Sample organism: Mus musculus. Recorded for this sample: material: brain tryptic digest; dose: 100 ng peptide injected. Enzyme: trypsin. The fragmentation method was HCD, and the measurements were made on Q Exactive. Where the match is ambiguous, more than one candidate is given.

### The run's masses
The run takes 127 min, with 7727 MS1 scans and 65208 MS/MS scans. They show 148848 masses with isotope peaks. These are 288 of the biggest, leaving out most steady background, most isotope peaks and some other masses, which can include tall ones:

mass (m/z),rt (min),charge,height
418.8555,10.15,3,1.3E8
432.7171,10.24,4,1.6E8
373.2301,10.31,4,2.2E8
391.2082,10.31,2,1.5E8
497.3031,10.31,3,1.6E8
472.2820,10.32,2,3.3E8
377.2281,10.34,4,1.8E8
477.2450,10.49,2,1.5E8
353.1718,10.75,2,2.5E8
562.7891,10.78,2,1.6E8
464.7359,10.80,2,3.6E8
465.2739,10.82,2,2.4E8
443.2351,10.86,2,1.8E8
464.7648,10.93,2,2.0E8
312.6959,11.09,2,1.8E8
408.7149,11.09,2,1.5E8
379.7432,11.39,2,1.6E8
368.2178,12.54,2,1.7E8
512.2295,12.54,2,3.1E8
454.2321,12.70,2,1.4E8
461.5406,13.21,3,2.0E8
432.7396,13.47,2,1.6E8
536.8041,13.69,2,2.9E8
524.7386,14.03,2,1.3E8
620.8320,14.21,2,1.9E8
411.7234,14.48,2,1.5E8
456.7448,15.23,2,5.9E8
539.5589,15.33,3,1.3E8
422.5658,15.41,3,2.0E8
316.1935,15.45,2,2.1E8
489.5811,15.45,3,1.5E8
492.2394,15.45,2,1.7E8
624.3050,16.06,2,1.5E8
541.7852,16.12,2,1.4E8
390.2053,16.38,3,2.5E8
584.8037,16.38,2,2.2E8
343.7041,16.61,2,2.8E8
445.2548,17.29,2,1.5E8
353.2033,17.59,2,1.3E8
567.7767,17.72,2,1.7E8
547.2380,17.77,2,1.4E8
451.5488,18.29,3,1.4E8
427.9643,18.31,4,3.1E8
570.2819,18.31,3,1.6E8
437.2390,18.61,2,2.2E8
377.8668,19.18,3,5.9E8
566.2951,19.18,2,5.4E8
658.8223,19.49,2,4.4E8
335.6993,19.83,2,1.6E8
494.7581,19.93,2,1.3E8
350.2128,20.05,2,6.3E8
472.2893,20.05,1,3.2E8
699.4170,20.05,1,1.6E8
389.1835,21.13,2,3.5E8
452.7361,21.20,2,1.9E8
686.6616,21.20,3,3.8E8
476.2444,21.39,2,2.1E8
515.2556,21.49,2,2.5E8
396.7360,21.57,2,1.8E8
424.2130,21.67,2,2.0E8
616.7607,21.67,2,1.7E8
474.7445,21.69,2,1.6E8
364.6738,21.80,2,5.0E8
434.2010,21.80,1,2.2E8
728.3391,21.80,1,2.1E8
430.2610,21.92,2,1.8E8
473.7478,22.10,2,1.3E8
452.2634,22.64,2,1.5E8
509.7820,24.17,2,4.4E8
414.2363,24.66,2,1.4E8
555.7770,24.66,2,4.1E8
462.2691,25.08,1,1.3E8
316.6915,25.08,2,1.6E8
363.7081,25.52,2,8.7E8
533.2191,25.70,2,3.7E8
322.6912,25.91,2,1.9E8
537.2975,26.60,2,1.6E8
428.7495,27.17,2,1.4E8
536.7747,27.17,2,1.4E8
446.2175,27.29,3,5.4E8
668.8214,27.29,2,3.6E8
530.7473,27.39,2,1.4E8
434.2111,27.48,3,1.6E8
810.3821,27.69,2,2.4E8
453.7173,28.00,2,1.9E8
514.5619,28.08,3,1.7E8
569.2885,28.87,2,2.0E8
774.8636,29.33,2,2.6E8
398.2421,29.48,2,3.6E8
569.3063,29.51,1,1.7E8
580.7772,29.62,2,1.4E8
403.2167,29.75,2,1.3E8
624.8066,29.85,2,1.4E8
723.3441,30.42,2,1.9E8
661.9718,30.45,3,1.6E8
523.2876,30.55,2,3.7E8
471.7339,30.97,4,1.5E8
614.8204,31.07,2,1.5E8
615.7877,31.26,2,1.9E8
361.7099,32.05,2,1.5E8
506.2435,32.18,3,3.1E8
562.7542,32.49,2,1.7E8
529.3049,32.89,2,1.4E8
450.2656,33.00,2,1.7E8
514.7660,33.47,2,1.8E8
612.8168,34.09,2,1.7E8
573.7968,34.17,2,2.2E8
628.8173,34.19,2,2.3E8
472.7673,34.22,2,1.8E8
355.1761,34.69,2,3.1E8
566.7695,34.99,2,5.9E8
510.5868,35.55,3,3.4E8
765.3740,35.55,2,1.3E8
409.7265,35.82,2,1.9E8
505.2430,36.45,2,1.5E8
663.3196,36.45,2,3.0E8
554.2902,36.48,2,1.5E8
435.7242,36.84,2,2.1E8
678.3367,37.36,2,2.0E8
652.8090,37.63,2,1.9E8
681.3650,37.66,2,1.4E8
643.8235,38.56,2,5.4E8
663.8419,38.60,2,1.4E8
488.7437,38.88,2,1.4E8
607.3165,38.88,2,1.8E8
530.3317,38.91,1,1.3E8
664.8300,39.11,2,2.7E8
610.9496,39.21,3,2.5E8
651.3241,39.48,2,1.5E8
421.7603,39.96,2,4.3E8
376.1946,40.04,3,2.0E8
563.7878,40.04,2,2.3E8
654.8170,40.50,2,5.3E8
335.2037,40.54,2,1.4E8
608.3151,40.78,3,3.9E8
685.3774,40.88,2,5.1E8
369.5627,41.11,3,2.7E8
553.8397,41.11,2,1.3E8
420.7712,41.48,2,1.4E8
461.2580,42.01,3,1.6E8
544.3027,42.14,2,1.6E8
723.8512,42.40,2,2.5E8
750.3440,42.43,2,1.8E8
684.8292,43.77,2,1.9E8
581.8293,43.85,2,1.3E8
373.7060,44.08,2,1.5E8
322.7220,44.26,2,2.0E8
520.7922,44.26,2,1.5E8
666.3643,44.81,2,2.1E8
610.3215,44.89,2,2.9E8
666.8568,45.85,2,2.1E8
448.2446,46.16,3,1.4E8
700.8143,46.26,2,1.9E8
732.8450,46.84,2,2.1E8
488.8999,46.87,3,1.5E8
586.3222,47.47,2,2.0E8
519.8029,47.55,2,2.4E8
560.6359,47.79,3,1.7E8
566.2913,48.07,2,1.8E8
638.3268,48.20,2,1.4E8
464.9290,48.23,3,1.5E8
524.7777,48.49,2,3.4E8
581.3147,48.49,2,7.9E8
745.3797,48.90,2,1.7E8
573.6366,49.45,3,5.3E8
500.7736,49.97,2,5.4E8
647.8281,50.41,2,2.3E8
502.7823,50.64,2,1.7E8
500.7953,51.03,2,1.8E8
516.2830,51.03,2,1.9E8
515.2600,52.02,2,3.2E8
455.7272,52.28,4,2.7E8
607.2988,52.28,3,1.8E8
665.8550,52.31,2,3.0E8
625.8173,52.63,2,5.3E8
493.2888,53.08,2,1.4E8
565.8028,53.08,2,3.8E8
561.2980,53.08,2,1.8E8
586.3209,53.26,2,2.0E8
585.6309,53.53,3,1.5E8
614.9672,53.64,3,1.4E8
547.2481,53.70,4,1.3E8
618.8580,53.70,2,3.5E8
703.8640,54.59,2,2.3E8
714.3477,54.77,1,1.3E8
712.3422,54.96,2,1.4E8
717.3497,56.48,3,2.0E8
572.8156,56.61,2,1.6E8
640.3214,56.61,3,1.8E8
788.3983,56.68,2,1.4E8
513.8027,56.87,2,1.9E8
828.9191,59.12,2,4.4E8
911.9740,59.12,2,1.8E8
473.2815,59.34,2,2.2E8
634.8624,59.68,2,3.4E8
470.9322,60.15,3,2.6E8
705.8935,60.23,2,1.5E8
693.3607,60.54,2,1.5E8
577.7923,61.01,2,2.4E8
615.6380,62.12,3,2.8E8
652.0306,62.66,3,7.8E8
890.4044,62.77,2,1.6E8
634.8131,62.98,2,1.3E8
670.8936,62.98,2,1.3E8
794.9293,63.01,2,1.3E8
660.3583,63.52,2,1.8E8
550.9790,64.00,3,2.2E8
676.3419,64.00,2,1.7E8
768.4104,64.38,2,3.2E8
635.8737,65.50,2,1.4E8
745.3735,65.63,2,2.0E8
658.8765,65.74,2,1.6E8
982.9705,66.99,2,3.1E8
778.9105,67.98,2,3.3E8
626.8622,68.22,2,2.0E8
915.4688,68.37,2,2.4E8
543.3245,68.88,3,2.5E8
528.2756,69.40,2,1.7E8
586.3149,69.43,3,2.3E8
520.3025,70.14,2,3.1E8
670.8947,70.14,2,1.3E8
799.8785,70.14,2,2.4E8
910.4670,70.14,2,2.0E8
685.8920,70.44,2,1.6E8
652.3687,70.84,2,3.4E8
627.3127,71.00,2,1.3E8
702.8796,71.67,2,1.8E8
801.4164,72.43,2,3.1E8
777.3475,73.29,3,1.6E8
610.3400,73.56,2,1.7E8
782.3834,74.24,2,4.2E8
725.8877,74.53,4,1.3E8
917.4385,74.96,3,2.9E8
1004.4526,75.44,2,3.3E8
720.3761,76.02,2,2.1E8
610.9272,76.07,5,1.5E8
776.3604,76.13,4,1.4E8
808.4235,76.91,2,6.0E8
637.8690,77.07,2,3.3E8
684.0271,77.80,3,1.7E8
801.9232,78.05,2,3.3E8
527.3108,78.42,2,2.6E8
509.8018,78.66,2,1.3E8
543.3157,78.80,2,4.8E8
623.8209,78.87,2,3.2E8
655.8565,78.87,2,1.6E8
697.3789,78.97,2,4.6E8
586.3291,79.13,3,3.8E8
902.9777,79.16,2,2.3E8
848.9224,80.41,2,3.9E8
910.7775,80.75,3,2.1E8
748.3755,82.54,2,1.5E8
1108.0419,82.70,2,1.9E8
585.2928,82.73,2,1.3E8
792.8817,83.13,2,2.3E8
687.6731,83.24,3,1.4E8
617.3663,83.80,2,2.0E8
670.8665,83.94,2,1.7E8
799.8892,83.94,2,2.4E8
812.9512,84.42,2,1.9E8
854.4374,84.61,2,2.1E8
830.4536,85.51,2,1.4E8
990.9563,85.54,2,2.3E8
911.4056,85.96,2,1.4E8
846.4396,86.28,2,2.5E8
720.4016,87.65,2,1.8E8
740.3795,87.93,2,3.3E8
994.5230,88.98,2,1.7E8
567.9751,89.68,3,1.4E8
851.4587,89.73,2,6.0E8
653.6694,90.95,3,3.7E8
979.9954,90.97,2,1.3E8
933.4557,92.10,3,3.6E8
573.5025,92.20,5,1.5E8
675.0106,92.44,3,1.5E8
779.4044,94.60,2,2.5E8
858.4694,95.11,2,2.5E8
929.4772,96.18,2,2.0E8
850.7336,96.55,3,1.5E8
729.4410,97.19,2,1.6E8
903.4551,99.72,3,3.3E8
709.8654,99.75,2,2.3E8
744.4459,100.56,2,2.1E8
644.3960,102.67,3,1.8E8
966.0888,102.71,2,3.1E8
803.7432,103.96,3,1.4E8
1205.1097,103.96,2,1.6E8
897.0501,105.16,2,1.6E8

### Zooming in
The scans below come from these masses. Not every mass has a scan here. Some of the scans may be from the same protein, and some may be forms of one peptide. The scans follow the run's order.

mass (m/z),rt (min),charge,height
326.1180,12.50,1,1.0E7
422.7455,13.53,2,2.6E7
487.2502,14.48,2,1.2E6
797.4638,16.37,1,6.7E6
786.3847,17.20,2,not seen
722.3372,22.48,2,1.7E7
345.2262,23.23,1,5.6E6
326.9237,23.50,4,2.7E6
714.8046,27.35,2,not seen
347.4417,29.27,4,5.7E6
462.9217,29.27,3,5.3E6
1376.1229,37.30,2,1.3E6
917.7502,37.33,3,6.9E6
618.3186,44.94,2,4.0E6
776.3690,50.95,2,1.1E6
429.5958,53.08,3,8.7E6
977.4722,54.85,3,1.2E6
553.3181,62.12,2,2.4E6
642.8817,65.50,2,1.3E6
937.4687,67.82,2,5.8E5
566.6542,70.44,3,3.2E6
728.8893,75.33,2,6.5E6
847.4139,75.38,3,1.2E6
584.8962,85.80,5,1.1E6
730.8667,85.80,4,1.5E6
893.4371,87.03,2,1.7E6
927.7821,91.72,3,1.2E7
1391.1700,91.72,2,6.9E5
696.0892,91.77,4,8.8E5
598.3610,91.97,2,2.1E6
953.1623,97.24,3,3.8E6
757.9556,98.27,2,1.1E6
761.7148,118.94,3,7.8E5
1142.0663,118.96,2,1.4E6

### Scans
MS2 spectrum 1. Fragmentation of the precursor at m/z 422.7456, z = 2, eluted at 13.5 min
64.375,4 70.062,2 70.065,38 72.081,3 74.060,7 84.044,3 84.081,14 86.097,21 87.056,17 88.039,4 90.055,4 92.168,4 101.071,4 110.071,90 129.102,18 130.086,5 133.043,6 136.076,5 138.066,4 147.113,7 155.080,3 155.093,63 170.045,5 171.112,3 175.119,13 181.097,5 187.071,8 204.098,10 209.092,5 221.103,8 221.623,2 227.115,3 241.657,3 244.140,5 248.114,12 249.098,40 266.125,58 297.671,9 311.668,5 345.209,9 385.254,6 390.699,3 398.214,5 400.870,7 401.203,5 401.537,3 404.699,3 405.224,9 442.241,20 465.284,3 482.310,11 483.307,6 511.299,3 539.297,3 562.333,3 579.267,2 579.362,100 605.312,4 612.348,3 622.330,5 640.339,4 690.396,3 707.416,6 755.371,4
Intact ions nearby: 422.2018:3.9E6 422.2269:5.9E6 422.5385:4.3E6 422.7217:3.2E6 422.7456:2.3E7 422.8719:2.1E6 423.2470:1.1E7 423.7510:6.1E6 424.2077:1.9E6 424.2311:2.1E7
Matched peaks:
175.12  y1 +R
385.25  y3 +PI
482.31  y4 +P
241.66  y4^2
579.36  y5 +P
707.42  y6 +Q
266.13  b2 +HQ
465.28  y4-NH3
562.33  y5-NH3
690.40  y6-NH3
248.11  b2-H2O
249.10  b2-NH3
70.07  immonium P
84.04  immonium Q-NH3
86.10  immonium L/I
101.07  immonium Q
110.07  immonium H
Sequence: HQPPPIR, 0.99
Protein: Dihydropyrimidinase-related protein 1 (Crmp1, P97427)

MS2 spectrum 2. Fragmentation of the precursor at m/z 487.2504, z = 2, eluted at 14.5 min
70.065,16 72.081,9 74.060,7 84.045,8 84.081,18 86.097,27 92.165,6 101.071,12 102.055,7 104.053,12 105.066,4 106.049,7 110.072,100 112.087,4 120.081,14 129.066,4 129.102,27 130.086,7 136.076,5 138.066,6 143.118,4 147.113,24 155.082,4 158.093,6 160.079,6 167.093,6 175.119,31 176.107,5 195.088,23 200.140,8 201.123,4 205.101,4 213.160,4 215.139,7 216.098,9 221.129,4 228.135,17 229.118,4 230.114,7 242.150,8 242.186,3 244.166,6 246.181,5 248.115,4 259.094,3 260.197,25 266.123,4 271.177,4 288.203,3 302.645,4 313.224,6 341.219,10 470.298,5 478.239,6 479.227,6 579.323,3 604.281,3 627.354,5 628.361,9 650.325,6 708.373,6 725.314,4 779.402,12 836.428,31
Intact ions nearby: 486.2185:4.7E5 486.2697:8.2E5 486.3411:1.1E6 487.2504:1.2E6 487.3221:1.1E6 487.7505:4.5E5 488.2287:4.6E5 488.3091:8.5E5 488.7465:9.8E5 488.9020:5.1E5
Matched peaks:
175.12  y1 +R
579.32  y5
708.37  y6 +E
779.40  y7 +A
836.43  y8 +G
195.09  b2 +HG
266.12  b3 +A
158.09  y1-NH3
248.12  b3-H2O
167.09  a2
478.24  precursor-H2O^2
242.15  int AVA
72.08  immonium V
84.05  immonium E-H2O
102.06  immonium E
110.07  immonium H
112.09  immonium R-NH3
136.08  immonium Y
Sequence: HGAEAVAYR, 0.99
Protein: Centrosomal protein of 170 kDa protein B (Cep170b, Q80U49)

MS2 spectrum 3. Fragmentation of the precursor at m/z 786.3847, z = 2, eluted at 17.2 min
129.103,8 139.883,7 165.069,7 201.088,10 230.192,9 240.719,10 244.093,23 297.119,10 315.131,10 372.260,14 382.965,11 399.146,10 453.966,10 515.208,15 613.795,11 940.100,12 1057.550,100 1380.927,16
Matched peaks:
372.26  y3 +PKK
1057.55  y10
201.09  b2 +AE
515.21  b6
129.10  y1-H2O
244.09  int DGA
315.13  int DGAA
Sequence: AEDGAAPSPSSETPKK, 0.60
Protein: Myristoylated alanine-rich C-kinase substrate (Marcks, P26645), if the peptide is right

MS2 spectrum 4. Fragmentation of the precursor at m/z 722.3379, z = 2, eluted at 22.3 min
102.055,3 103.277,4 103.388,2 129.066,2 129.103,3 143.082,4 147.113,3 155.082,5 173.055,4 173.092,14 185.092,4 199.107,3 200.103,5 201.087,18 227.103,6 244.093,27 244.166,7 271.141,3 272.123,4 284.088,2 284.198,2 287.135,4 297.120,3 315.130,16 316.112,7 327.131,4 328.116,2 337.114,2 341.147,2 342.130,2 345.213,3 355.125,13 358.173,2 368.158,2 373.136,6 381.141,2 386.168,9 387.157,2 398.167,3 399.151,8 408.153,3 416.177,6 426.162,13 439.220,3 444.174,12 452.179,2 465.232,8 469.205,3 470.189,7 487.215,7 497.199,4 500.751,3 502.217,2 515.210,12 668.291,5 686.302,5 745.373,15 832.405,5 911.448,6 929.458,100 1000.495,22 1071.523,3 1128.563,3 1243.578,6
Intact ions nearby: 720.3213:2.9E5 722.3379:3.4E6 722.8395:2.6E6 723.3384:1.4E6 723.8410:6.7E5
Matched peaks:
147.11  y1 +K
244.17  y2 +P
345.21  y3 +T
745.37  y7
832.41  y8 +S
929.46  y9 +P
465.23  y9^2
1000.50  y10 +A
500.75  y10^2
1071.52  y11 +A
1128.56  y12 +G
1243.58  y13 +D
201.09  b2 +AE
316.11  b3 +D
373.14  b4 +G
444.17  b5 +A
515.21  b6 +A
129.10  y1-H2O
911.45  y9-H2O
355.13  b4-H2O
426.16  b5-H2O
497.20  b6-H2O
173.09  a2
416.18  a5
487.22  a6
129.07  int GA
143.08  int AA
173.06  int DG
185.09  int PS
199.11  int TP
200.10  int GAA
244.09  int DGA
272.12  int SPS
315.13  int DGAA
502.22  int PSSET
102.06  immonium E
Sequence: AEDGAAPSPSSETPK, 0.99
Protein: Myristoylated alanine-rich C-kinase substrate (Marcks, P26645)

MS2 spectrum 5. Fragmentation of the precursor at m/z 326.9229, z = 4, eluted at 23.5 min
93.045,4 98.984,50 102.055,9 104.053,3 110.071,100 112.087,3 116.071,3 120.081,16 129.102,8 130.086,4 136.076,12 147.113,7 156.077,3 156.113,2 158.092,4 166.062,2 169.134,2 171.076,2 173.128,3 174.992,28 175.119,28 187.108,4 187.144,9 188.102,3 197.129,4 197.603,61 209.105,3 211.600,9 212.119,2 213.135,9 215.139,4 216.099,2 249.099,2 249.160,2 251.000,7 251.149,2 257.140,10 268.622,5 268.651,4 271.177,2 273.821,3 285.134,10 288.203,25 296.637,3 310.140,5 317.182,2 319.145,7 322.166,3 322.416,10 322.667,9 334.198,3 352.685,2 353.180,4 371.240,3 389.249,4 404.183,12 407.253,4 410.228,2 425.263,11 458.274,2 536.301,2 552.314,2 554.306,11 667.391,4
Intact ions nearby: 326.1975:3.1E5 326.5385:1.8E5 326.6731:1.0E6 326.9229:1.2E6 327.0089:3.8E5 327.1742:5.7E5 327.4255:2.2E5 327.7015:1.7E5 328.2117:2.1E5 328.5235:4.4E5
Matched peaks:
175.12  y1 +R
288.20  y2 +L
425.26  y3 +H
213.14  y3^2
554.31  y4 +E
667.39  y5 +L
334.20  y5^2
285.13  b2 +HF
211.60  b3^2 +H
268.62  b4^2 +N
319.15  b5^2 +T
158.09  y1-NH3
271.18  y2-NH3
407.25  y3-H2O
268.65  y4-H2O^2
404.18  b3-H2O
310.14  b5-H2O^2
257.14  a2
322.17  precursor-H2O^4
322.42  precursor-NH3^4
187.14  int TL-CO
188.10  int NT-CO
197.13  int TL-H2O
215.14  int TL
216.10  int NT
251.15  int HL
102.06  immonium E
110.07  immonium H
112.09  immonium R-NH3
120.08  immonium F
322.67  precursor-NH3^4 13C
Sequence: HFHNTLEHLR via the M+1 peak, 0.90; or RLHEENTHLR, 0.05
More than one peptide fits the precursor and some of the fragments.
Protein: Vacuolar protein sorting-associated protein 35 (Vps35, Q9EQH3)

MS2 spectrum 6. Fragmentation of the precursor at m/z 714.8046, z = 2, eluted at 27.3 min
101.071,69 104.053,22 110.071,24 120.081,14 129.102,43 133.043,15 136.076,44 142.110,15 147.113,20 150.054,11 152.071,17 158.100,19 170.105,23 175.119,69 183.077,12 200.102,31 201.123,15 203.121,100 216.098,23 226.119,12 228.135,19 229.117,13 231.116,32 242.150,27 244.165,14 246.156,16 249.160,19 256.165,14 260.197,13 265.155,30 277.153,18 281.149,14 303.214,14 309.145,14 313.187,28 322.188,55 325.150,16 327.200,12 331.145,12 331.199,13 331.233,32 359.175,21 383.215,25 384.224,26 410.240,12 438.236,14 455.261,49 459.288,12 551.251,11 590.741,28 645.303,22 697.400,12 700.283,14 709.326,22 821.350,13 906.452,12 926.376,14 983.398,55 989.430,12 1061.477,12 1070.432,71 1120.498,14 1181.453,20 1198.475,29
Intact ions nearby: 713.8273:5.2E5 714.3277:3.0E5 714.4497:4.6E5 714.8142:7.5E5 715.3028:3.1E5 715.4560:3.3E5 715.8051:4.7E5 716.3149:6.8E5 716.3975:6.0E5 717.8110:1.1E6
Matched peaks:
175.12  y1 +R
322.19  y2 +F
709.33  y6
926.38  y8 +GC[Carbamidomethyl]
983.40  y9 +G
1070.43  y10 +S
231.12  b2 +MV
359.18  b3 +Q
1181.45  y11-NH3
590.74  y11-H2O^2
203.12  a2
101.07  immonium Q
104.05  immonium M
120.08  immonium F
133.04  immonium C(cam)
Sequence: MVQSGGC[Carbamidomethyl]SANDFR, 0.99
Protein: Calcium-dependent secretion activator 2 (Cadps2, Q8BYR5)

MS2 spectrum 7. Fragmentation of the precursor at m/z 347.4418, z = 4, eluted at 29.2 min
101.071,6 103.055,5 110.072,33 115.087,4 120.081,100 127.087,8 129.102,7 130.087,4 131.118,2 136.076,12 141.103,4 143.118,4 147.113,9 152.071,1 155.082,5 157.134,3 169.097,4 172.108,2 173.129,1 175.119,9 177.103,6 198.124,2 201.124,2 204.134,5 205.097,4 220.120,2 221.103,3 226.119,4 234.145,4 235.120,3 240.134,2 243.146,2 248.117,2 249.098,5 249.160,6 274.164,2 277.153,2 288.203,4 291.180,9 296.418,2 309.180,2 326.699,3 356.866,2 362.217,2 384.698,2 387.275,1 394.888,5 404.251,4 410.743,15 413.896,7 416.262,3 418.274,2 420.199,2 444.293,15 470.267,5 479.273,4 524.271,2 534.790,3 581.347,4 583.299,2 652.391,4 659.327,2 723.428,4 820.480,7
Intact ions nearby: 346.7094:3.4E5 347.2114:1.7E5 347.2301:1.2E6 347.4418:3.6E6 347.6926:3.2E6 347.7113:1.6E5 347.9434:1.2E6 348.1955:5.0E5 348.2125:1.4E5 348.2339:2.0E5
Matched peaks:
175.12  y1 +R
288.20  y2 +L
387.28  y3 +V
444.29  y4 +G
581.35  y5 +H
291.18  y5^2
652.39  y6 +A
326.70  y6^2
723.43  y7 +A
362.22  y7^2
820.48  y8 +P
410.74  y8^2
274.16  y8^3
479.27  y9^2 +H
394.89  y11^3 +PQ
296.42  y11^4
413.90  y12^3 +G
205.10  b2 +FG
534.79  y10-NH3^2
177.10  a2
127.09  int GP-CO
141.10  int PA-CO
155.08  int GP
169.10  int PA
198.12  int PQ-CO
226.12  int PQ
235.12  int HP
240.13  int PAA
420.20  int GPQH
101.07  immonium Q
110.07  immonium H
120.08  immonium F
Sequence: FGPQHPAAHGVLR, 0.99
Protein: NADH dehydrogenase [ubiquinone] iron-sulfur protein 2, mitochondrial (Ndufs2, Q91WD5)

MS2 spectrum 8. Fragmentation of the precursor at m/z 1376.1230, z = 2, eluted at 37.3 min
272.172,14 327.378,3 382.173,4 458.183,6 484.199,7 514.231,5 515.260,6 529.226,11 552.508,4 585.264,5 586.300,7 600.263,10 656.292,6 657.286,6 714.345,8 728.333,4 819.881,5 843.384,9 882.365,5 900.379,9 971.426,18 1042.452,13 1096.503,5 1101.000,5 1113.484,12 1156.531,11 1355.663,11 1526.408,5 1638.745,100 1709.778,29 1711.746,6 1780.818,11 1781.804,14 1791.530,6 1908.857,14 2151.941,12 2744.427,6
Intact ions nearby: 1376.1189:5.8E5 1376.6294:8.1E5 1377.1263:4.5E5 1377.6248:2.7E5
Matched peaks:
272.17  y2 +PR
515.26  y5 +GGE
586.30  y6 +A
714.35  y8 +GA
843.38  y9 +E
1156.53  y14
1638.75  y19
819.88  y19^2
1709.78  y20 +A
1780.82  y21 +A
2151.94  y26
458.18  b5
529.23  b6 +A
600.26  b7 +A
657.29  b8 +G
900.38  b11 +GEG
1042.45  b13 +AA
1113.48  b14 +A
1908.86  b24
882.37  b11-H2O
Sequence: DEAAAAAGGEGAAAPGEQAGGAGAEGAAGGEPR, 0.90
Protein: Myristoylated alanine-rich C-kinase substrate (Marcks, P26645)

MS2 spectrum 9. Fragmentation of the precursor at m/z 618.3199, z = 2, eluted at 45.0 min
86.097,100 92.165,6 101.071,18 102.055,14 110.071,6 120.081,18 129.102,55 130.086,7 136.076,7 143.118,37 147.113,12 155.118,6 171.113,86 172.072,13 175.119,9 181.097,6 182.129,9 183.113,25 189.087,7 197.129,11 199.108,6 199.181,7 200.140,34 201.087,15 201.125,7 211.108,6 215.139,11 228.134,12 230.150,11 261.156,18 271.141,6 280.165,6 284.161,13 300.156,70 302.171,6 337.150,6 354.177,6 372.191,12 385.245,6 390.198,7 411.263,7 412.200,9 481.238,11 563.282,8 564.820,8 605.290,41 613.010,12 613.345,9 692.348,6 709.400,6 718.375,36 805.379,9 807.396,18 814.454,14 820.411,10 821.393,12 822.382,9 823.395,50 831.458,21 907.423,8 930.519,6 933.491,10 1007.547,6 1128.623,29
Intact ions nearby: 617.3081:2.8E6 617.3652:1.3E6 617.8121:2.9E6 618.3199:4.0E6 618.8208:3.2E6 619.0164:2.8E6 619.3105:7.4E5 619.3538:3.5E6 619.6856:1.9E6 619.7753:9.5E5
Matched peaks:
147.11  y1 +K
261.16  y2 +N
390.20  y3 +E
605.29  y5 +SQ
718.38  b6
129.10  y1-H2O
130.09  y1-NH3
372.19  y3-H2O
86.10  immonium L/I
101.07  immonium Q
102.06  immonium E
Sequence: KLEM[Oxidation]LSQENK, 0.99
Protein: Uncharacterized protein (E330034G19Rik, Q3UWX6)

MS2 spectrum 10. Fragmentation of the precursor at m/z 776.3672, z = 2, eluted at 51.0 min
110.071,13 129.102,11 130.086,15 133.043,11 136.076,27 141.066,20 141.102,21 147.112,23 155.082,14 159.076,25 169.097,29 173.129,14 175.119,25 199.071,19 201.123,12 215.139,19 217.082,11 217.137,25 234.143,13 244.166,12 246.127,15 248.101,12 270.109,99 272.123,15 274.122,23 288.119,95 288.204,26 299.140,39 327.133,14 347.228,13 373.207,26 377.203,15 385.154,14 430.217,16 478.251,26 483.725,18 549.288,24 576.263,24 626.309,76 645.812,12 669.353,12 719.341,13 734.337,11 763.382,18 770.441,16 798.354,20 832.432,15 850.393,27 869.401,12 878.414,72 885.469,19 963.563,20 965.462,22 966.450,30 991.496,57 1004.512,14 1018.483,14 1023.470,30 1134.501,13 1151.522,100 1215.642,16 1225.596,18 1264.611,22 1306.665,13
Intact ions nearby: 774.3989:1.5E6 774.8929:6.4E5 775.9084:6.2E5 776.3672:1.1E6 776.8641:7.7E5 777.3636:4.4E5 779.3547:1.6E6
Matched peaks:
147.11  y1 +K
377.20  y3 +TE
478.25  y4 +T
549.29  y5 +A
763.38  y7 +DV
878.41  y8 +D
991.50  y9 +L
1151.52  y10 +C[Carbamidomethyl]
576.26  y10^2
1264.61  y11 +I
159.08  b2 +AS
288.12  b3 +E
129.10  y1-H2O
130.09  y1-NH3
1134.50  y10-NH3
141.07  b2-H2O
270.11  b3-H2O
199.07  int SE-H2O
217.08  int SE
246.13  int IC[Carbamidomethyl]-CO
274.12  int IC[Carbamidomethyl]
373.21  int VATT
133.04  immonium C(cam)
Sequence: ASEIC[Carbamidomethyl]LDDVATTEK, 0.99
Protein: Nischarin (Nisch, Q80TM9)

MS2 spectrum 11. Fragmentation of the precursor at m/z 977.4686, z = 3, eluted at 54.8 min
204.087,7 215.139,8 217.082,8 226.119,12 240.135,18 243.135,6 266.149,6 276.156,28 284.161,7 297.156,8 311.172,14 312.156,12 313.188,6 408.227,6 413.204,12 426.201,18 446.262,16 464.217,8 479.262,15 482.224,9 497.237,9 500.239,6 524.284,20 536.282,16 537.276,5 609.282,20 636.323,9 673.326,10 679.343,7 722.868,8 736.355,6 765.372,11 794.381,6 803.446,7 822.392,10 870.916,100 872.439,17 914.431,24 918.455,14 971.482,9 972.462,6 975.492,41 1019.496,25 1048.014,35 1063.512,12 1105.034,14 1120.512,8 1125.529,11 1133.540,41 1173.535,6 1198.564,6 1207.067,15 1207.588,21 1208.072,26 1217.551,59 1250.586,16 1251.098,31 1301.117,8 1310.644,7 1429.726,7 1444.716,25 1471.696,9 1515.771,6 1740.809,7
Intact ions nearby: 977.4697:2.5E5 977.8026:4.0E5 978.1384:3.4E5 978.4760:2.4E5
Matched peaks:
1120.51  y14
1217.55  y15 +P
609.28  y15^2
673.33  y16^2 +K
765.37  y18^2 +PS
822.39  y20^2 +GG
1740.81  y21 +P
870.92  y21^2
914.43  y22^2 +S
1019.50  y24^2 +PL
1048.01  y25^2 +G
1105.03  y26^2 +N
1133.54  y27^2 +G
1207.07  y28^2 +F
1250.59  y29^2 +S
1301.12  y30^2 +T
217.08  b2 +ES
1125.53  b26^2
1198.56  y28-NH3^2
312.16  b3-H2O
413.20  b4-H2O
500.24  b5-H2O
1173.54  b12-NH3
971.48  precursor-H2O^3
215.14  int LT
313.19  int PSK
524.28  int PGGPSK
1251.10  y29^2 13C
Sequence: ESLTSFGNGPLSPGGPSKPGGGGGGPGSSSTSR, 0.99
Protein: Inositol 1,4,5-trisphosphate-gated calcium channel ITPR1 (Itpr1, P11881)

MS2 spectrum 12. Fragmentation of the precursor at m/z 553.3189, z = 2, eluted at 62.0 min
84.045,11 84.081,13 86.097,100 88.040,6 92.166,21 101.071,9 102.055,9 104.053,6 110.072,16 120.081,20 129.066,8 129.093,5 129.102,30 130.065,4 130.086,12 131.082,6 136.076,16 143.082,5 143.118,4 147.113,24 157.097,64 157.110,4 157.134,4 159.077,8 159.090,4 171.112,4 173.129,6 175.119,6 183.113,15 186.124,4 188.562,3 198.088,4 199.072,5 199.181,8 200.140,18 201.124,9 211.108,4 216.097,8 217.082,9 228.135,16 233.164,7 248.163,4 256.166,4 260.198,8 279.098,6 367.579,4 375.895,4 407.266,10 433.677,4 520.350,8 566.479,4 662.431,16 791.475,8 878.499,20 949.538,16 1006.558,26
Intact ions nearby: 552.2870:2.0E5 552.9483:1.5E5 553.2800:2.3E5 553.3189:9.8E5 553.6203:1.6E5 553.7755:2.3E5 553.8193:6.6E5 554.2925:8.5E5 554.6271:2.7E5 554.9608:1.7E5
Matched peaks:
147.11  y1 +K
260.20  y2 +L
407.27  y3 +F
520.35  y4 +L
662.43  y6 +AA
791.48  y7 +E
878.50  y8 +S
949.54  y9 +A
1006.56  y10 +G
157.10  b2 +VG
228.14  b3 +A
130.09  y1-NH3
129.10  a2
200.14  a3
101.07  int GA-CO
129.07  int GA
131.08  int AS-CO
143.08  int AA
159.08  int AS
198.09  int GAS-H2O
199.07  int SE-H2O
216.10  int GAS
217.08  int SE
256.17  int AAL
84.05  immonium E-H2O
84.08  immonium K-NH3
86.10  immonium L/I
102.06  immonium E
120.08  immonium F
Sequence: VGASEAALFLK, 0.99
Protein: Epidermal growth factor receptor substrate 15-like 1 (Eps15l1, Q60902)

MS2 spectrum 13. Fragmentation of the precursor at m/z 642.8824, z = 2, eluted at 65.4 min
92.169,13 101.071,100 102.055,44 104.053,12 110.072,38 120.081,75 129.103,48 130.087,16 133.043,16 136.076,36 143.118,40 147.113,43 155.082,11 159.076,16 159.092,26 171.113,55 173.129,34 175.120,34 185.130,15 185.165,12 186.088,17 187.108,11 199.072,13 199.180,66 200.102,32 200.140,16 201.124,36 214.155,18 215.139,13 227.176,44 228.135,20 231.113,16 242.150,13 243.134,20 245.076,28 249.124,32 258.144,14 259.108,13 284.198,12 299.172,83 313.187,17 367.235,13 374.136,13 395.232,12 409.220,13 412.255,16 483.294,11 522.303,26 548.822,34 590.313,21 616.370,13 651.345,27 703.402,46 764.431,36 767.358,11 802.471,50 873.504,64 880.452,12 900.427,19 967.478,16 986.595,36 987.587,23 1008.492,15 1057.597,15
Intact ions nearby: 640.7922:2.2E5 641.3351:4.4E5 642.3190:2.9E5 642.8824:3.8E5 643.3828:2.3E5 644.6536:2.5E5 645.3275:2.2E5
Matched peaks:
147.11  y1 +K
590.31  y5
703.40  y6 +I
802.47  y7 +V
873.50  y8 +A
986.60  y9 +L
171.11  b2 +VA
299.17  b3 +Q
412.26  b4 +L
483.29  b5 +A
129.10  y1-H2O
130.09  y1-NH3
258.14  y2-H2O
548.82  y10-H2O^2
395.23  b4-NH3
143.12  a2
284.20  int LAV
313.19  int AQL
101.07  immonium Q
102.06  immonium E
Sequence: VAQLAVINSLEK, 0.99
Protein: Neurofibromin (Nf1, Q04690)
Another precursor seems to contribute: EFDEIELAYR (2+, m/z 642.81): y1 175.12, y3 409.22, y4 522.30, y5 651.35, y6 764.43

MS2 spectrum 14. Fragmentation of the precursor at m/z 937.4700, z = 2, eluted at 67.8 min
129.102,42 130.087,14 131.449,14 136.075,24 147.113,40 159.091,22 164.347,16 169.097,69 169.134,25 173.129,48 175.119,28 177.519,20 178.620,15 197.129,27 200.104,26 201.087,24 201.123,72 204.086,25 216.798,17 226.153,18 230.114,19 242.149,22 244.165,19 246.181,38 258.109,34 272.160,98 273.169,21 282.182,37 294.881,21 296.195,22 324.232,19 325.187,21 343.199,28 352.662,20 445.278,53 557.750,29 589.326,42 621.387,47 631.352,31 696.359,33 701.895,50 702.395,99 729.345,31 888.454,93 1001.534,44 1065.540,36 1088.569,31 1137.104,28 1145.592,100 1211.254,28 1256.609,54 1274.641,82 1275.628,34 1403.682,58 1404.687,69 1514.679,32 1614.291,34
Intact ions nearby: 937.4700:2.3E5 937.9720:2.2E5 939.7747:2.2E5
Matched peaks:
147.11  y1 +K
246.18  y2 +V
445.28  y4 +AQ
631.35  y5 +W
702.40  y6 +A
888.45  y8 +GE
1001.53  y9 +L
1088.57  y10 +S
1145.59  y11 +G
1274.64  y12 +E
1403.68  y13 +E
201.12  b2 +SL
272.16  b3 +A
343.20  b4 +A
729.35  b7 +QEE
129.10  y1-H2O
130.09  y1-NH3
325.19  b4-H2O
173.13  a2
244.17  a3
200.10  int AQ
201.09  int EA
230.11  int QE-CO
258.11  int QE
159.09  immonium W
1404.69  y13 13C
Sequence: SLAAQEEGSLGEAWAQVK, 0.99
Protein: Growth arrest-specific protein 7 (Gas7, Q60780)

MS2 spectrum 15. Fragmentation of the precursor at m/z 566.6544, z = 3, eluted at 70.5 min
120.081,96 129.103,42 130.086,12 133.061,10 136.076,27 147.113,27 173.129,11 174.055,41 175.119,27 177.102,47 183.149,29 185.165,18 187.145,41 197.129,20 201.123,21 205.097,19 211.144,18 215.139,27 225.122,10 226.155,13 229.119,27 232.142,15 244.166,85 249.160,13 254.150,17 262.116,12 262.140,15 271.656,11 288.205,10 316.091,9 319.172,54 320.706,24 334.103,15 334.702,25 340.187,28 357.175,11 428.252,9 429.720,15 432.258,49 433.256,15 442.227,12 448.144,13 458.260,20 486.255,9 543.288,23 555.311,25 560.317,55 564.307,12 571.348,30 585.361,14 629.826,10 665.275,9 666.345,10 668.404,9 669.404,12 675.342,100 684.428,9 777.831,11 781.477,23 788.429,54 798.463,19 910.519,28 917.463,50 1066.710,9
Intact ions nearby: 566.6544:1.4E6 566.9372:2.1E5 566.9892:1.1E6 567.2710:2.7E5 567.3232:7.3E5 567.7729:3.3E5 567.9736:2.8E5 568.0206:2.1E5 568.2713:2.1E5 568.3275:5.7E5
Matched peaks:
175.12  y1 +R
232.14  y2 +G
319.17  y3 +S
432.26  y4 +L
560.32  y5 +Q
675.34  y6 +D
788.43  y7 +L
917.46  y8 +E
564.31  y10^2 +PI
458.26  b4
571.35  b5 +L
668.40  b6 +P
334.70  b6^2
781.48  b7 +I
910.52  b8 +E
543.29  y5-NH3
271.66  y5-H2O^2
555.31  y10-H2O^2
340.19  int PIE
357.18  int LDQ
Sequence: IKESLPIELDQLSGR, 0.99
Protein: Oxidation resistance protein 1 (Oxr1, Q4KMM3)

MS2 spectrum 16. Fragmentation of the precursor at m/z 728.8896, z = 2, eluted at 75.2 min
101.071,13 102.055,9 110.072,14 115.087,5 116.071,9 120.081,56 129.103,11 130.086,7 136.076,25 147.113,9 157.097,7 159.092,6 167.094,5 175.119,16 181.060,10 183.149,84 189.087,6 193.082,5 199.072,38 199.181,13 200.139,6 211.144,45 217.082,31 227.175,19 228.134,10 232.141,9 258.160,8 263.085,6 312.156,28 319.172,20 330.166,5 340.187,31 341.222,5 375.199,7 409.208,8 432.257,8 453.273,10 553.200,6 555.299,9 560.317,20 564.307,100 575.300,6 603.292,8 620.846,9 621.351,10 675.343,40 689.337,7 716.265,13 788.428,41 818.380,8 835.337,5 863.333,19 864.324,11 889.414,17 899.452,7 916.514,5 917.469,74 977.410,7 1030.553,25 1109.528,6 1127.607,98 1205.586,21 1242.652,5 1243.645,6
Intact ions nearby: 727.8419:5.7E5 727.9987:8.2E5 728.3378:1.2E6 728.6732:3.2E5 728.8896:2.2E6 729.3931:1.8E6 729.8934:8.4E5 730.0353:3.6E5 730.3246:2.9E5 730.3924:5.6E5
Relative to scan 15, the neutral mass is about 241.18 Da lighter. Shared peaks include scan 15's y2, y3, y4, y5, y6, y7, y8 and y10^2. Moved by the same mass: that scan's b4 to 217.08 (b2 here), b5 to 330.17 (b3 here).
Matched peaks:
175.12  y1 +R
232.14  y2 +G
319.17  y3 +S
432.26  y4 +L
560.32  y5 +Q
675.34  y6 +D
788.43  y7 +L
917.47  y8 +E
1030.55  y9 +I
1127.61  y10 +P
564.31  y10^2
620.85  y11^2 +L
217.08  b2 +ES
330.17  b3 +L
899.45  y8-H2O
555.30  y10-H2O^2
199.07  b2-H2O
312.16  b3-H2O
409.21  b4-H2O
102.06  a1
189.09  a2
183.15  int LP-CO
211.14  int LP
340.19  int PIE
453.27  int LPIE
101.07  immonium Q
621.35  y11^2 13C
Sequence: ESLPIELDQLSGR, 0.99
Protein: Oxidation resistance protein 1 (Oxr1, Q4KMM3)

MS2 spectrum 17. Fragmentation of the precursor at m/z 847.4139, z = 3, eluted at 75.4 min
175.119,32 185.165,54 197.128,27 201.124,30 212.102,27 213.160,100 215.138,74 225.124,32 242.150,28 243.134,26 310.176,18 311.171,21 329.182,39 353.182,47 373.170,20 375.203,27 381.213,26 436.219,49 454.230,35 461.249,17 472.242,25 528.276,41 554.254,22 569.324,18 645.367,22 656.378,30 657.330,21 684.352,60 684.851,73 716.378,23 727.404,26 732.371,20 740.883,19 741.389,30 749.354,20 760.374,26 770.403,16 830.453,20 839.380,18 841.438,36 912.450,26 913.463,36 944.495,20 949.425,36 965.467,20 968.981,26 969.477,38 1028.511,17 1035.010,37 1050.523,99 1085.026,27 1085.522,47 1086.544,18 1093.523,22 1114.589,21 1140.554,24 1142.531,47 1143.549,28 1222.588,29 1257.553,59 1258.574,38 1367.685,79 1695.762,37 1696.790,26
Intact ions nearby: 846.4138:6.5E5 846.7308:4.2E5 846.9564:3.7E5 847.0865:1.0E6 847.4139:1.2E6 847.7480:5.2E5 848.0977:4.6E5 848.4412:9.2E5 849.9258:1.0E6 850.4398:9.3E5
Matched peaks:
381.21  y3 +YAK
528.28  y4 +F
657.33  y5 +E
770.40  y6 +L
841.44  y7 +A
1085.52  y9 +DE
1142.53  y10 +G
1257.55  y11 +D
1695.76  y16
912.45  y17^2 +K
968.98  y18^2 +L
1085.03  y20^2 +TM
243.13  b2 +EL
472.24  b4 +QT
716.38  b6 +ML
201.12  y2-NH3
839.38  y16-H2O^2
1140.55  y21-NH3^2
225.12  b2-H2O
353.18  b3-H2O
454.23  b4-H2O
215.14  a2
212.10  int PGG
554.25  int PGGQVD
969.48  y18^2 13C
Sequence: ELQTMLKPGGQVDGDEALEFYAK via the M+1 peak, 0.70; or ELQTMLKPGGQ[Deamidated]VDGDEALEFYAK, 0.20
Either deamidation, or the instrument picked a heavier isotope.
Protein: Inositol 1,4,5-trisphosphate-gated calcium channel ITPR1 (Itpr1, P11881)

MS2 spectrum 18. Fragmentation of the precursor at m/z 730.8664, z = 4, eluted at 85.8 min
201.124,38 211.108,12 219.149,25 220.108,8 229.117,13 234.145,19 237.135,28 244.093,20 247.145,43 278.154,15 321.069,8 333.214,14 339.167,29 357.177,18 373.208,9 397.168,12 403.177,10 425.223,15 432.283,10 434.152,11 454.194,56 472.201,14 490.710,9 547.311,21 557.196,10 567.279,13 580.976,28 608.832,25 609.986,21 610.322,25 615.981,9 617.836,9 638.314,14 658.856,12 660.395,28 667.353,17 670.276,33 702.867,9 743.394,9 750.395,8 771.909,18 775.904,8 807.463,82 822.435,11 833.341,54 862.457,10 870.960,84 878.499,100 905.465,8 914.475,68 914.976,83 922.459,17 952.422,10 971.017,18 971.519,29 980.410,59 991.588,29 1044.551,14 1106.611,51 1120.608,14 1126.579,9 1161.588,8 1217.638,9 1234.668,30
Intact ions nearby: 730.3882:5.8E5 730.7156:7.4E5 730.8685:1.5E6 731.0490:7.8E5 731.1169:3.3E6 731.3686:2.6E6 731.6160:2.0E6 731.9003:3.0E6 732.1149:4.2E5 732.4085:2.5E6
Matched peaks:
278.15  y2 +MK
425.22  y3 +F
667.35  y5 +LE
743.39  y12^2
771.91  y13^2 +G
822.44  y14^2 +T
870.96  y15^2 +P
580.98  y15^3
914.48  y16^2 +S
609.99  y16^3
971.02  y17^2 +I
1044.55  y18^2 +F
237.14  b2 +VH
397.17  b3 +C[Carbamidomethyl]
557.20  b4 +C[Carbamidomethyl]
670.28  b5 +L
833.34  b6 +Y
980.41  b7 +F
490.71  b7^2
862.46  y15-NH3^2
905.47  y16-H2O^2
952.42  a7
434.15  int C[Carbamidomethyl]C[Carbamidomethyl]L
610.32  y16^3 13C
914.98  y16^2 13C
971.52  y17^2 13C
Sequence: VHC[Carbamidomethyl]C[Carbamidomethyl]LYFISPTGHSLRPLDLEFMK, 0.99
Protein: Neuronal-specific septin-3 (Septin3, Q9Z1S5)

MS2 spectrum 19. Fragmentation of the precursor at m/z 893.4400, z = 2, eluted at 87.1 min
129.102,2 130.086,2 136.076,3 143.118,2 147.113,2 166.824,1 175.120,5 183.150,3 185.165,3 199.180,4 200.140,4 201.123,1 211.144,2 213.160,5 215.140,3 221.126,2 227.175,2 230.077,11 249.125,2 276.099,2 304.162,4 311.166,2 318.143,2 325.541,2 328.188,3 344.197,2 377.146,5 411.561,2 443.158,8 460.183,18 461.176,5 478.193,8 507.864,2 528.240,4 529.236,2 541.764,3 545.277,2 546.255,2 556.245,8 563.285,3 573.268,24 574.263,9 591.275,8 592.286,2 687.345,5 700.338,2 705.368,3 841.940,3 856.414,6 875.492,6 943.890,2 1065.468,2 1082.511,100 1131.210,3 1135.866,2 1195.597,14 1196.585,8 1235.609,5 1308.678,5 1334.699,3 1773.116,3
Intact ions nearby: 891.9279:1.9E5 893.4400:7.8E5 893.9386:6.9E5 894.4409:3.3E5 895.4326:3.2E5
Matched peaks:
175.12  y1 +R
304.16  y2 +E
856.41  y8
1082.51  y10 +PE
541.76  y10^2
1195.60  y11 +I
1308.68  y12 +L
705.37  y13^2 +T
230.08  b2 +DN
377.15  b3 +F
478.19  b4 +T
591.28  b5 +L
460.18  b4-H2O
573.27  b5-H2O
563.29  a5
183.15  int IP-CO
199.18  int LI-CO
211.14  int IP
215.14  int TL
227.18  int LI
249.13  int FT
Sequence: DNFTLIPEGVN[Ammonia-loss]GIEER, 0.70
Protein: Dihydropyrimidinase-related protein 1 (Crmp1, P97427) (or a close relative), if the peptide is right

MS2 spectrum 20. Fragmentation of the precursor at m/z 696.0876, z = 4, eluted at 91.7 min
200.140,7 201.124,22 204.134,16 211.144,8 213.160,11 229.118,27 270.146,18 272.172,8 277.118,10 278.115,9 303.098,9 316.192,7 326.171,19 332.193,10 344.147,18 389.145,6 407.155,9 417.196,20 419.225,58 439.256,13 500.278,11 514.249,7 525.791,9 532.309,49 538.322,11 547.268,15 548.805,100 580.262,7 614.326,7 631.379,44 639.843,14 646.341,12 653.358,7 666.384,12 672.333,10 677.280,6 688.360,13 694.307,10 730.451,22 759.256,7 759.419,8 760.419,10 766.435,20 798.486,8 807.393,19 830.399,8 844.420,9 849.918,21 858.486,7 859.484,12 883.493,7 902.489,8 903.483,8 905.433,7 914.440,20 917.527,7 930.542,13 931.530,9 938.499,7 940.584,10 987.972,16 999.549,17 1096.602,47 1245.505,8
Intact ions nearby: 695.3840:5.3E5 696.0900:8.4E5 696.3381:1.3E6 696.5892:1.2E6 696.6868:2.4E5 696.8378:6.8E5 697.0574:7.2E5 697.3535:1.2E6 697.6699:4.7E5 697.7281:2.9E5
Matched peaks:
204.13  y2 +GK
332.19  y3 +Q
419.23  y4 +S
532.31  y5 +I
631.38  y6 +V
316.19  y6^2
730.45  y7 +V
940.58  y9 +PL
849.92  y16^2
914.44  y17^2 +E
987.97  y18^2 +F
417.20  b4
580.26  b5 +Y
694.31  b6 +N
807.39  b7 +I
905.43  y17-H2O^2
270.15  b3-H2O
677.28  b6-NH3
389.15  int EYN-H2O
407.16  int EYN
Sequence: STVEYNIFEGMEC[Carbamidomethyl]HGSPLVVISQGK, 0.99
Protein: Dihydropyrimidinase-related protein 1 (Crmp1, P97427)

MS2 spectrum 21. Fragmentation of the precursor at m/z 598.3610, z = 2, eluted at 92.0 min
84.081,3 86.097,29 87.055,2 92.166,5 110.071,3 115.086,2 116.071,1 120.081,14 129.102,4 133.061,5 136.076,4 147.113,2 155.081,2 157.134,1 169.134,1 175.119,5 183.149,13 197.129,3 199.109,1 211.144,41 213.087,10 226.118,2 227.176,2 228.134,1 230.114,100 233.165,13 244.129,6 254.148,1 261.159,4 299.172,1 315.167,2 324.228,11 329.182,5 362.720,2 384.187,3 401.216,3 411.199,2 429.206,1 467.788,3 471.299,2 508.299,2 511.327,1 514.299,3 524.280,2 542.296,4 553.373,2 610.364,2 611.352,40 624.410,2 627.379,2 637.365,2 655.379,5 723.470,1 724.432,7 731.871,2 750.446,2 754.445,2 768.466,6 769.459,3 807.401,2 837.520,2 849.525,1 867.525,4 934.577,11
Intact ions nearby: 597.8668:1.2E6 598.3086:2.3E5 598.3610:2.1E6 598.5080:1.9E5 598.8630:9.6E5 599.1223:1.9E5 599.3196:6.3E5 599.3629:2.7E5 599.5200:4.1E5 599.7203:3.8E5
Matched peaks:
133.06  y1 +N
230.11  y2 +P
329.18  y3 +V
244.13  b3 +SGV
315.17  b4 +A
429.21  b6 +GG
542.30  b7 +I
655.38  b8 +L
768.47  b9 +L
867.53  b10 +V
213.09  y2-NH3
226.12  b3-H2O
411.20  b6-H2O
524.28  b7-H2O
637.37  b8-H2O
750.45  b9-H2O
849.53  b10-H2O
401.22  a6
514.30  a7
627.38  a8
169.13  int VP-CO
197.13  int VP
227.18  int IL
228.13  int GVA
299.17  int AGGI
86.10  immonium L/I
87.06  immonium N
Sequence: SGVAGGILLVVPN, 0.99
Protein: Glutaminase kidney isoform, mitochondrial (Gls, D3Z7P3)

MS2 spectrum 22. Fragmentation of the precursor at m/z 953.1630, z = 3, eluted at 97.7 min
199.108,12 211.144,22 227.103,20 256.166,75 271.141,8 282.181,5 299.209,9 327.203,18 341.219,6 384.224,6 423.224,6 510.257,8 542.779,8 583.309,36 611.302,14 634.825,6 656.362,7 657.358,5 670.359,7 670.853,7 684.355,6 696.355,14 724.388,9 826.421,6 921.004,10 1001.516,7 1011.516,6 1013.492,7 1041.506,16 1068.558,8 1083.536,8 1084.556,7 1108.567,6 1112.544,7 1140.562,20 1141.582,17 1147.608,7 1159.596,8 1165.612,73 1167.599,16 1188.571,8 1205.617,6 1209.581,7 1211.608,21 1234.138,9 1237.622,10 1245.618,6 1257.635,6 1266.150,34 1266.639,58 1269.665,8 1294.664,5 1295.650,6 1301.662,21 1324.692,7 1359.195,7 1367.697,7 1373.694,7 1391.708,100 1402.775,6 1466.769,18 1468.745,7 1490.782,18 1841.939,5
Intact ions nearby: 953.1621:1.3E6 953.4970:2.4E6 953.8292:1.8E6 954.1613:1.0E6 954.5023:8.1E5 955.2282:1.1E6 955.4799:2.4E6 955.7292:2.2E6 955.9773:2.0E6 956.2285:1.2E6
Matched peaks:
423.22  y3 +FEK
510.26  y4 +S
611.30  y5 +T
724.39  y6 +L
1068.56  y10
1165.61  y11 +P
583.31  y11^2
1294.66  y12 +E
1391.71  y13 +P
696.36  y13^2
1490.78  y14 +V
1841.94  y17 +DHV
1237.62  y23^2
1266.15  y24^2 +G
1301.66  y25^2 +A
256.17  b3 +AAL
327.20  b4 +A
384.22  b5 +G
634.83  b13^2
1367.70  b14 +V
684.36  b14^2
1466.77  b15 +V
1147.61  y11-H2O
1373.69  y13-H2O
1234.14  y24-CH4SO^2
1257.64  y24-NH3^2
1269.67  y25-CH4SO^2
1402.78  b15-CH4SO
299.21  a4
199.11  int PE-CO
227.10  int PE
Sequence: AALAGGTTM[Oxidation]IIDHVVPEPGSSLLTSFEK, 0.99
Protein: Dihydropyrimidinase-related protein 1 (Crmp1, P97427)

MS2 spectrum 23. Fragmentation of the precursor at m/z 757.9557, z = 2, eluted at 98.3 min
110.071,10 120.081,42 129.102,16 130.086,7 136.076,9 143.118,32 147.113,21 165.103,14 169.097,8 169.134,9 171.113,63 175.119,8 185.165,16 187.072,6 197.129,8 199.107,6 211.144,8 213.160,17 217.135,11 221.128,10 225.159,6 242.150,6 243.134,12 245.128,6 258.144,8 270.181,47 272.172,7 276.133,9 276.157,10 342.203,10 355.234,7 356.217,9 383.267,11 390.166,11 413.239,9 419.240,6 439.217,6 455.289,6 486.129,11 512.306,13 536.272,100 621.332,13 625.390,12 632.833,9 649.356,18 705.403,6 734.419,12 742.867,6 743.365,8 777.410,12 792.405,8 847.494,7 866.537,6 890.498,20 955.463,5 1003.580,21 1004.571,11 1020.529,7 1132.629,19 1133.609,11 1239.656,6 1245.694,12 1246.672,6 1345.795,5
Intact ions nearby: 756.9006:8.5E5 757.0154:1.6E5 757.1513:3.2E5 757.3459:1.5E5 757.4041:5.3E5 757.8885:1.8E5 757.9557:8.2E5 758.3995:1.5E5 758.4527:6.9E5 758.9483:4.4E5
Matched peaks:
147.11  y1 +K
276.16  y2 +E
439.22  y3 +Y
536.27  y4 +P
649.36  y5 +I
777.41  y6 +Q
890.50  y7 +L
1003.58  y8 +L
1132.63  y9 +E
1245.69  y10 +L
171.11  b2 +AV
270.18  b3 +V
383.27  b4 +L
512.31  b5 +E
625.39  b6 +L
866.54  b8 +LQ
129.10  y1-H2O
130.09  y1-NH3
258.14  y2-H2O
143.12  a2
185.17  int VL-CO
211.14  int IP
213.16  int VL
242.15  int LQ
243.13  int LE
342.20  int VLE
355.23  int LLQ
356.22  int LEL
390.17  int PYE
455.29  int VLEL
136.08  immonium Y
Sequence: AVVLELLQIPYEK, 0.99
Protein: Inositol 1,4,5-trisphosphate-gated calcium channel ITPR1 (Itpr1, P11881)

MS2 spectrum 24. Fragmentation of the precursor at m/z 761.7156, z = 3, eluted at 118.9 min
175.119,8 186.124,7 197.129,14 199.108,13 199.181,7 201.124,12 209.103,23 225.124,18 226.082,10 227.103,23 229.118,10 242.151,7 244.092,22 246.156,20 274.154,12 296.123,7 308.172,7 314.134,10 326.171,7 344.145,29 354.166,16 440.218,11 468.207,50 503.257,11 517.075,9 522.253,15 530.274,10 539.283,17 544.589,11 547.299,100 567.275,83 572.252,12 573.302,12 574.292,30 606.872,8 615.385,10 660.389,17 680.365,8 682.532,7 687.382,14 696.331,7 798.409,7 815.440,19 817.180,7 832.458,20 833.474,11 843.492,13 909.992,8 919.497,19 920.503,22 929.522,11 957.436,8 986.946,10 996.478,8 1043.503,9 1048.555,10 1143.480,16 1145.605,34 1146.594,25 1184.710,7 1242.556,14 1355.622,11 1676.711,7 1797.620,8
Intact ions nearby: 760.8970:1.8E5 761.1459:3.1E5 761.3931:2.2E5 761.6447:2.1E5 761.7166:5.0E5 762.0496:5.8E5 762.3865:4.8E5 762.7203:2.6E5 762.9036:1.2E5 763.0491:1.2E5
Matched peaks:
175.12  y1 +R
547.30  y5
274.15  y5^2
660.39  y6 +L
832.46  y8 +AT
919.50  y9 +S
1048.56  y10 +E
1145.61  y11 +P
573.30  y11^2
225.12  b2 +[Gln->pyro-Glu]-QL
354.17  b3 +E
468.21  b4 +N
567.28  b5 +V
680.37  b6 +L
530.27  y5-NH3
815.44  y8-NH3
197.13  a2
326.17  a3
539.28  a5
199.11  int PE-CO
201.12  int LD-CO
226.08  int EN-H2O
227.10  int PE
229.12  int LD
244.09  int EN
296.12  int PES-H2O
314.13  int PES
344.15  int LDD
920.50  y9 13C
Sequence: [Gln->pyro-Glu]-QLENVLDDLDPESATLPAGFR, 0.99
Protein: Tropomodulin-2 (Tmod2, Q9JKK7)

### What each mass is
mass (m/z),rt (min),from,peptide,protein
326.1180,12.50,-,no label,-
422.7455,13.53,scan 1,HQPPPIR,Crmp1
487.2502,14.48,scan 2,HGAEAVAYR,Cep170b
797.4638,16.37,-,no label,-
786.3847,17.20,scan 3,AEDGAAPSPSSETPKK (uncertain),"Marcks, if the peptide is right"
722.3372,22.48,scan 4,AEDGAAPSPSSETPK,Marcks
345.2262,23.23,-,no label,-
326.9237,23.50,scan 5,HFHNTLEHLR via the M+1 peak,Vps35
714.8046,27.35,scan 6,MVQSGGC[Carbamidomethyl]SANDFR,Cadps2
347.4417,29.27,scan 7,FGPQHPAAHGVLR,Ndufs2
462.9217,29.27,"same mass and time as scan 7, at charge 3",FGPQHPAAHGVLR,Ndufs2
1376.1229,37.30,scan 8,DEAAAAAGGEGAAAPGEQAGGAGAEGAAGGEPR,Marcks
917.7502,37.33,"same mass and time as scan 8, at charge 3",DEAAAAAGGEGAAAPGEQAGGAGAEGAAGGEPR,Marcks
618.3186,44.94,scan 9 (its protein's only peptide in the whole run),KLEM[Oxidation]LSQENK,Uncharacterized protein (Q3UWX6) (rests on one peptide)
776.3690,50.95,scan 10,ASEIC[Carbamidomethyl]LDDVATTEK,Nisch
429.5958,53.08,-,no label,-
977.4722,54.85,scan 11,ESLTSFGNGPLSPGGPSKPGGGGGGPGSSSTSR,Itpr1
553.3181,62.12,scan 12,VGASEAALFLK,Eps15l1
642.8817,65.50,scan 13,VAQLAVINSLEK,Nf1
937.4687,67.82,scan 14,SLAAQEEGSLGEAWAQVK,Gas7
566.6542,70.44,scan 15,IKESLPIELDQLSGR,Oxr1
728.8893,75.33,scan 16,ESLPIELDQLSGR,Oxr1
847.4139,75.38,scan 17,ELQTMLKPGGQVDGDEALEFYAK via the M+1 peak (uncertain),Itpr1
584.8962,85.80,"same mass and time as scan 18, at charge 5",VHC[Carbamidomethyl]C[Carbamidomethyl]LYFISPTGHSLRPLDLEFMK,Septin3
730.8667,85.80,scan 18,VHC[Carbamidomethyl]C[Carbamidomethyl]LYFISPTGHSLRPLDLEFMK,Septin3
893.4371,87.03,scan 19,DNFTLIPEGVN[Ammonia-loss]GIEER (uncertain),"Crmp1 (or a close relative), if the peptide is right"
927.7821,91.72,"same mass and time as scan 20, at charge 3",STVEYNIFEGMEC[Carbamidomethyl]HGSPLVVISQGK,Crmp1
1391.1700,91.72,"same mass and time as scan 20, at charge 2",STVEYNIFEGMEC[Carbamidomethyl]HGSPLVVISQGK,Crmp1
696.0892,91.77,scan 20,STVEYNIFEGMEC[Carbamidomethyl]HGSPLVVISQGK,Crmp1
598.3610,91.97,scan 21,SGVAGGILLVVPN,Gls
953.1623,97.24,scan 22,AALAGGTTM[Oxidation]IIDHVVPEPGSSLLTSFEK,Crmp1
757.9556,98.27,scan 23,AVVLELLQIPYEK,Itpr1
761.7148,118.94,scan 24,[Gln->pyro-Glu]-QLENVLDDLDPESATLPAGFR,Tmod2
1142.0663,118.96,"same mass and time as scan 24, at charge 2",[Gln->pyro-Glu]-QLENVLDDLDPESATLPAGFR,Tmod2

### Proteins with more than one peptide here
- Scans 1, 20 and 22: 3 peptides of Dihydropyrimidinase-related protein 1 (Crmp1, P97427). These scans cover residues 95-122, 427-451 and 526-532 of its 572 residues. Scan 19 may belong here too.
- Scans 4 and 8: 2 peptides of Myristoylated alanine-rich C-kinase substrate (Marcks, P26645). These scans cover residues 131-145 and 187-219 of its 309 residues. Scan 3 may belong here too.
- Scans 11, 17 and 23: 3 peptides of Inositol 1,4,5-trisphosphate-gated calcium channel ITPR1 (Itpr1, P11881). These scans cover residues 1212-1224, 1754-1786 and 2168-2190 of its 2749 residues.
- Scans 15 and 16: 2 peptides of Oxidation resistance protein 1 (Oxr1, Q4KMM3). These scans cover residues 282-296 of its 866 residues.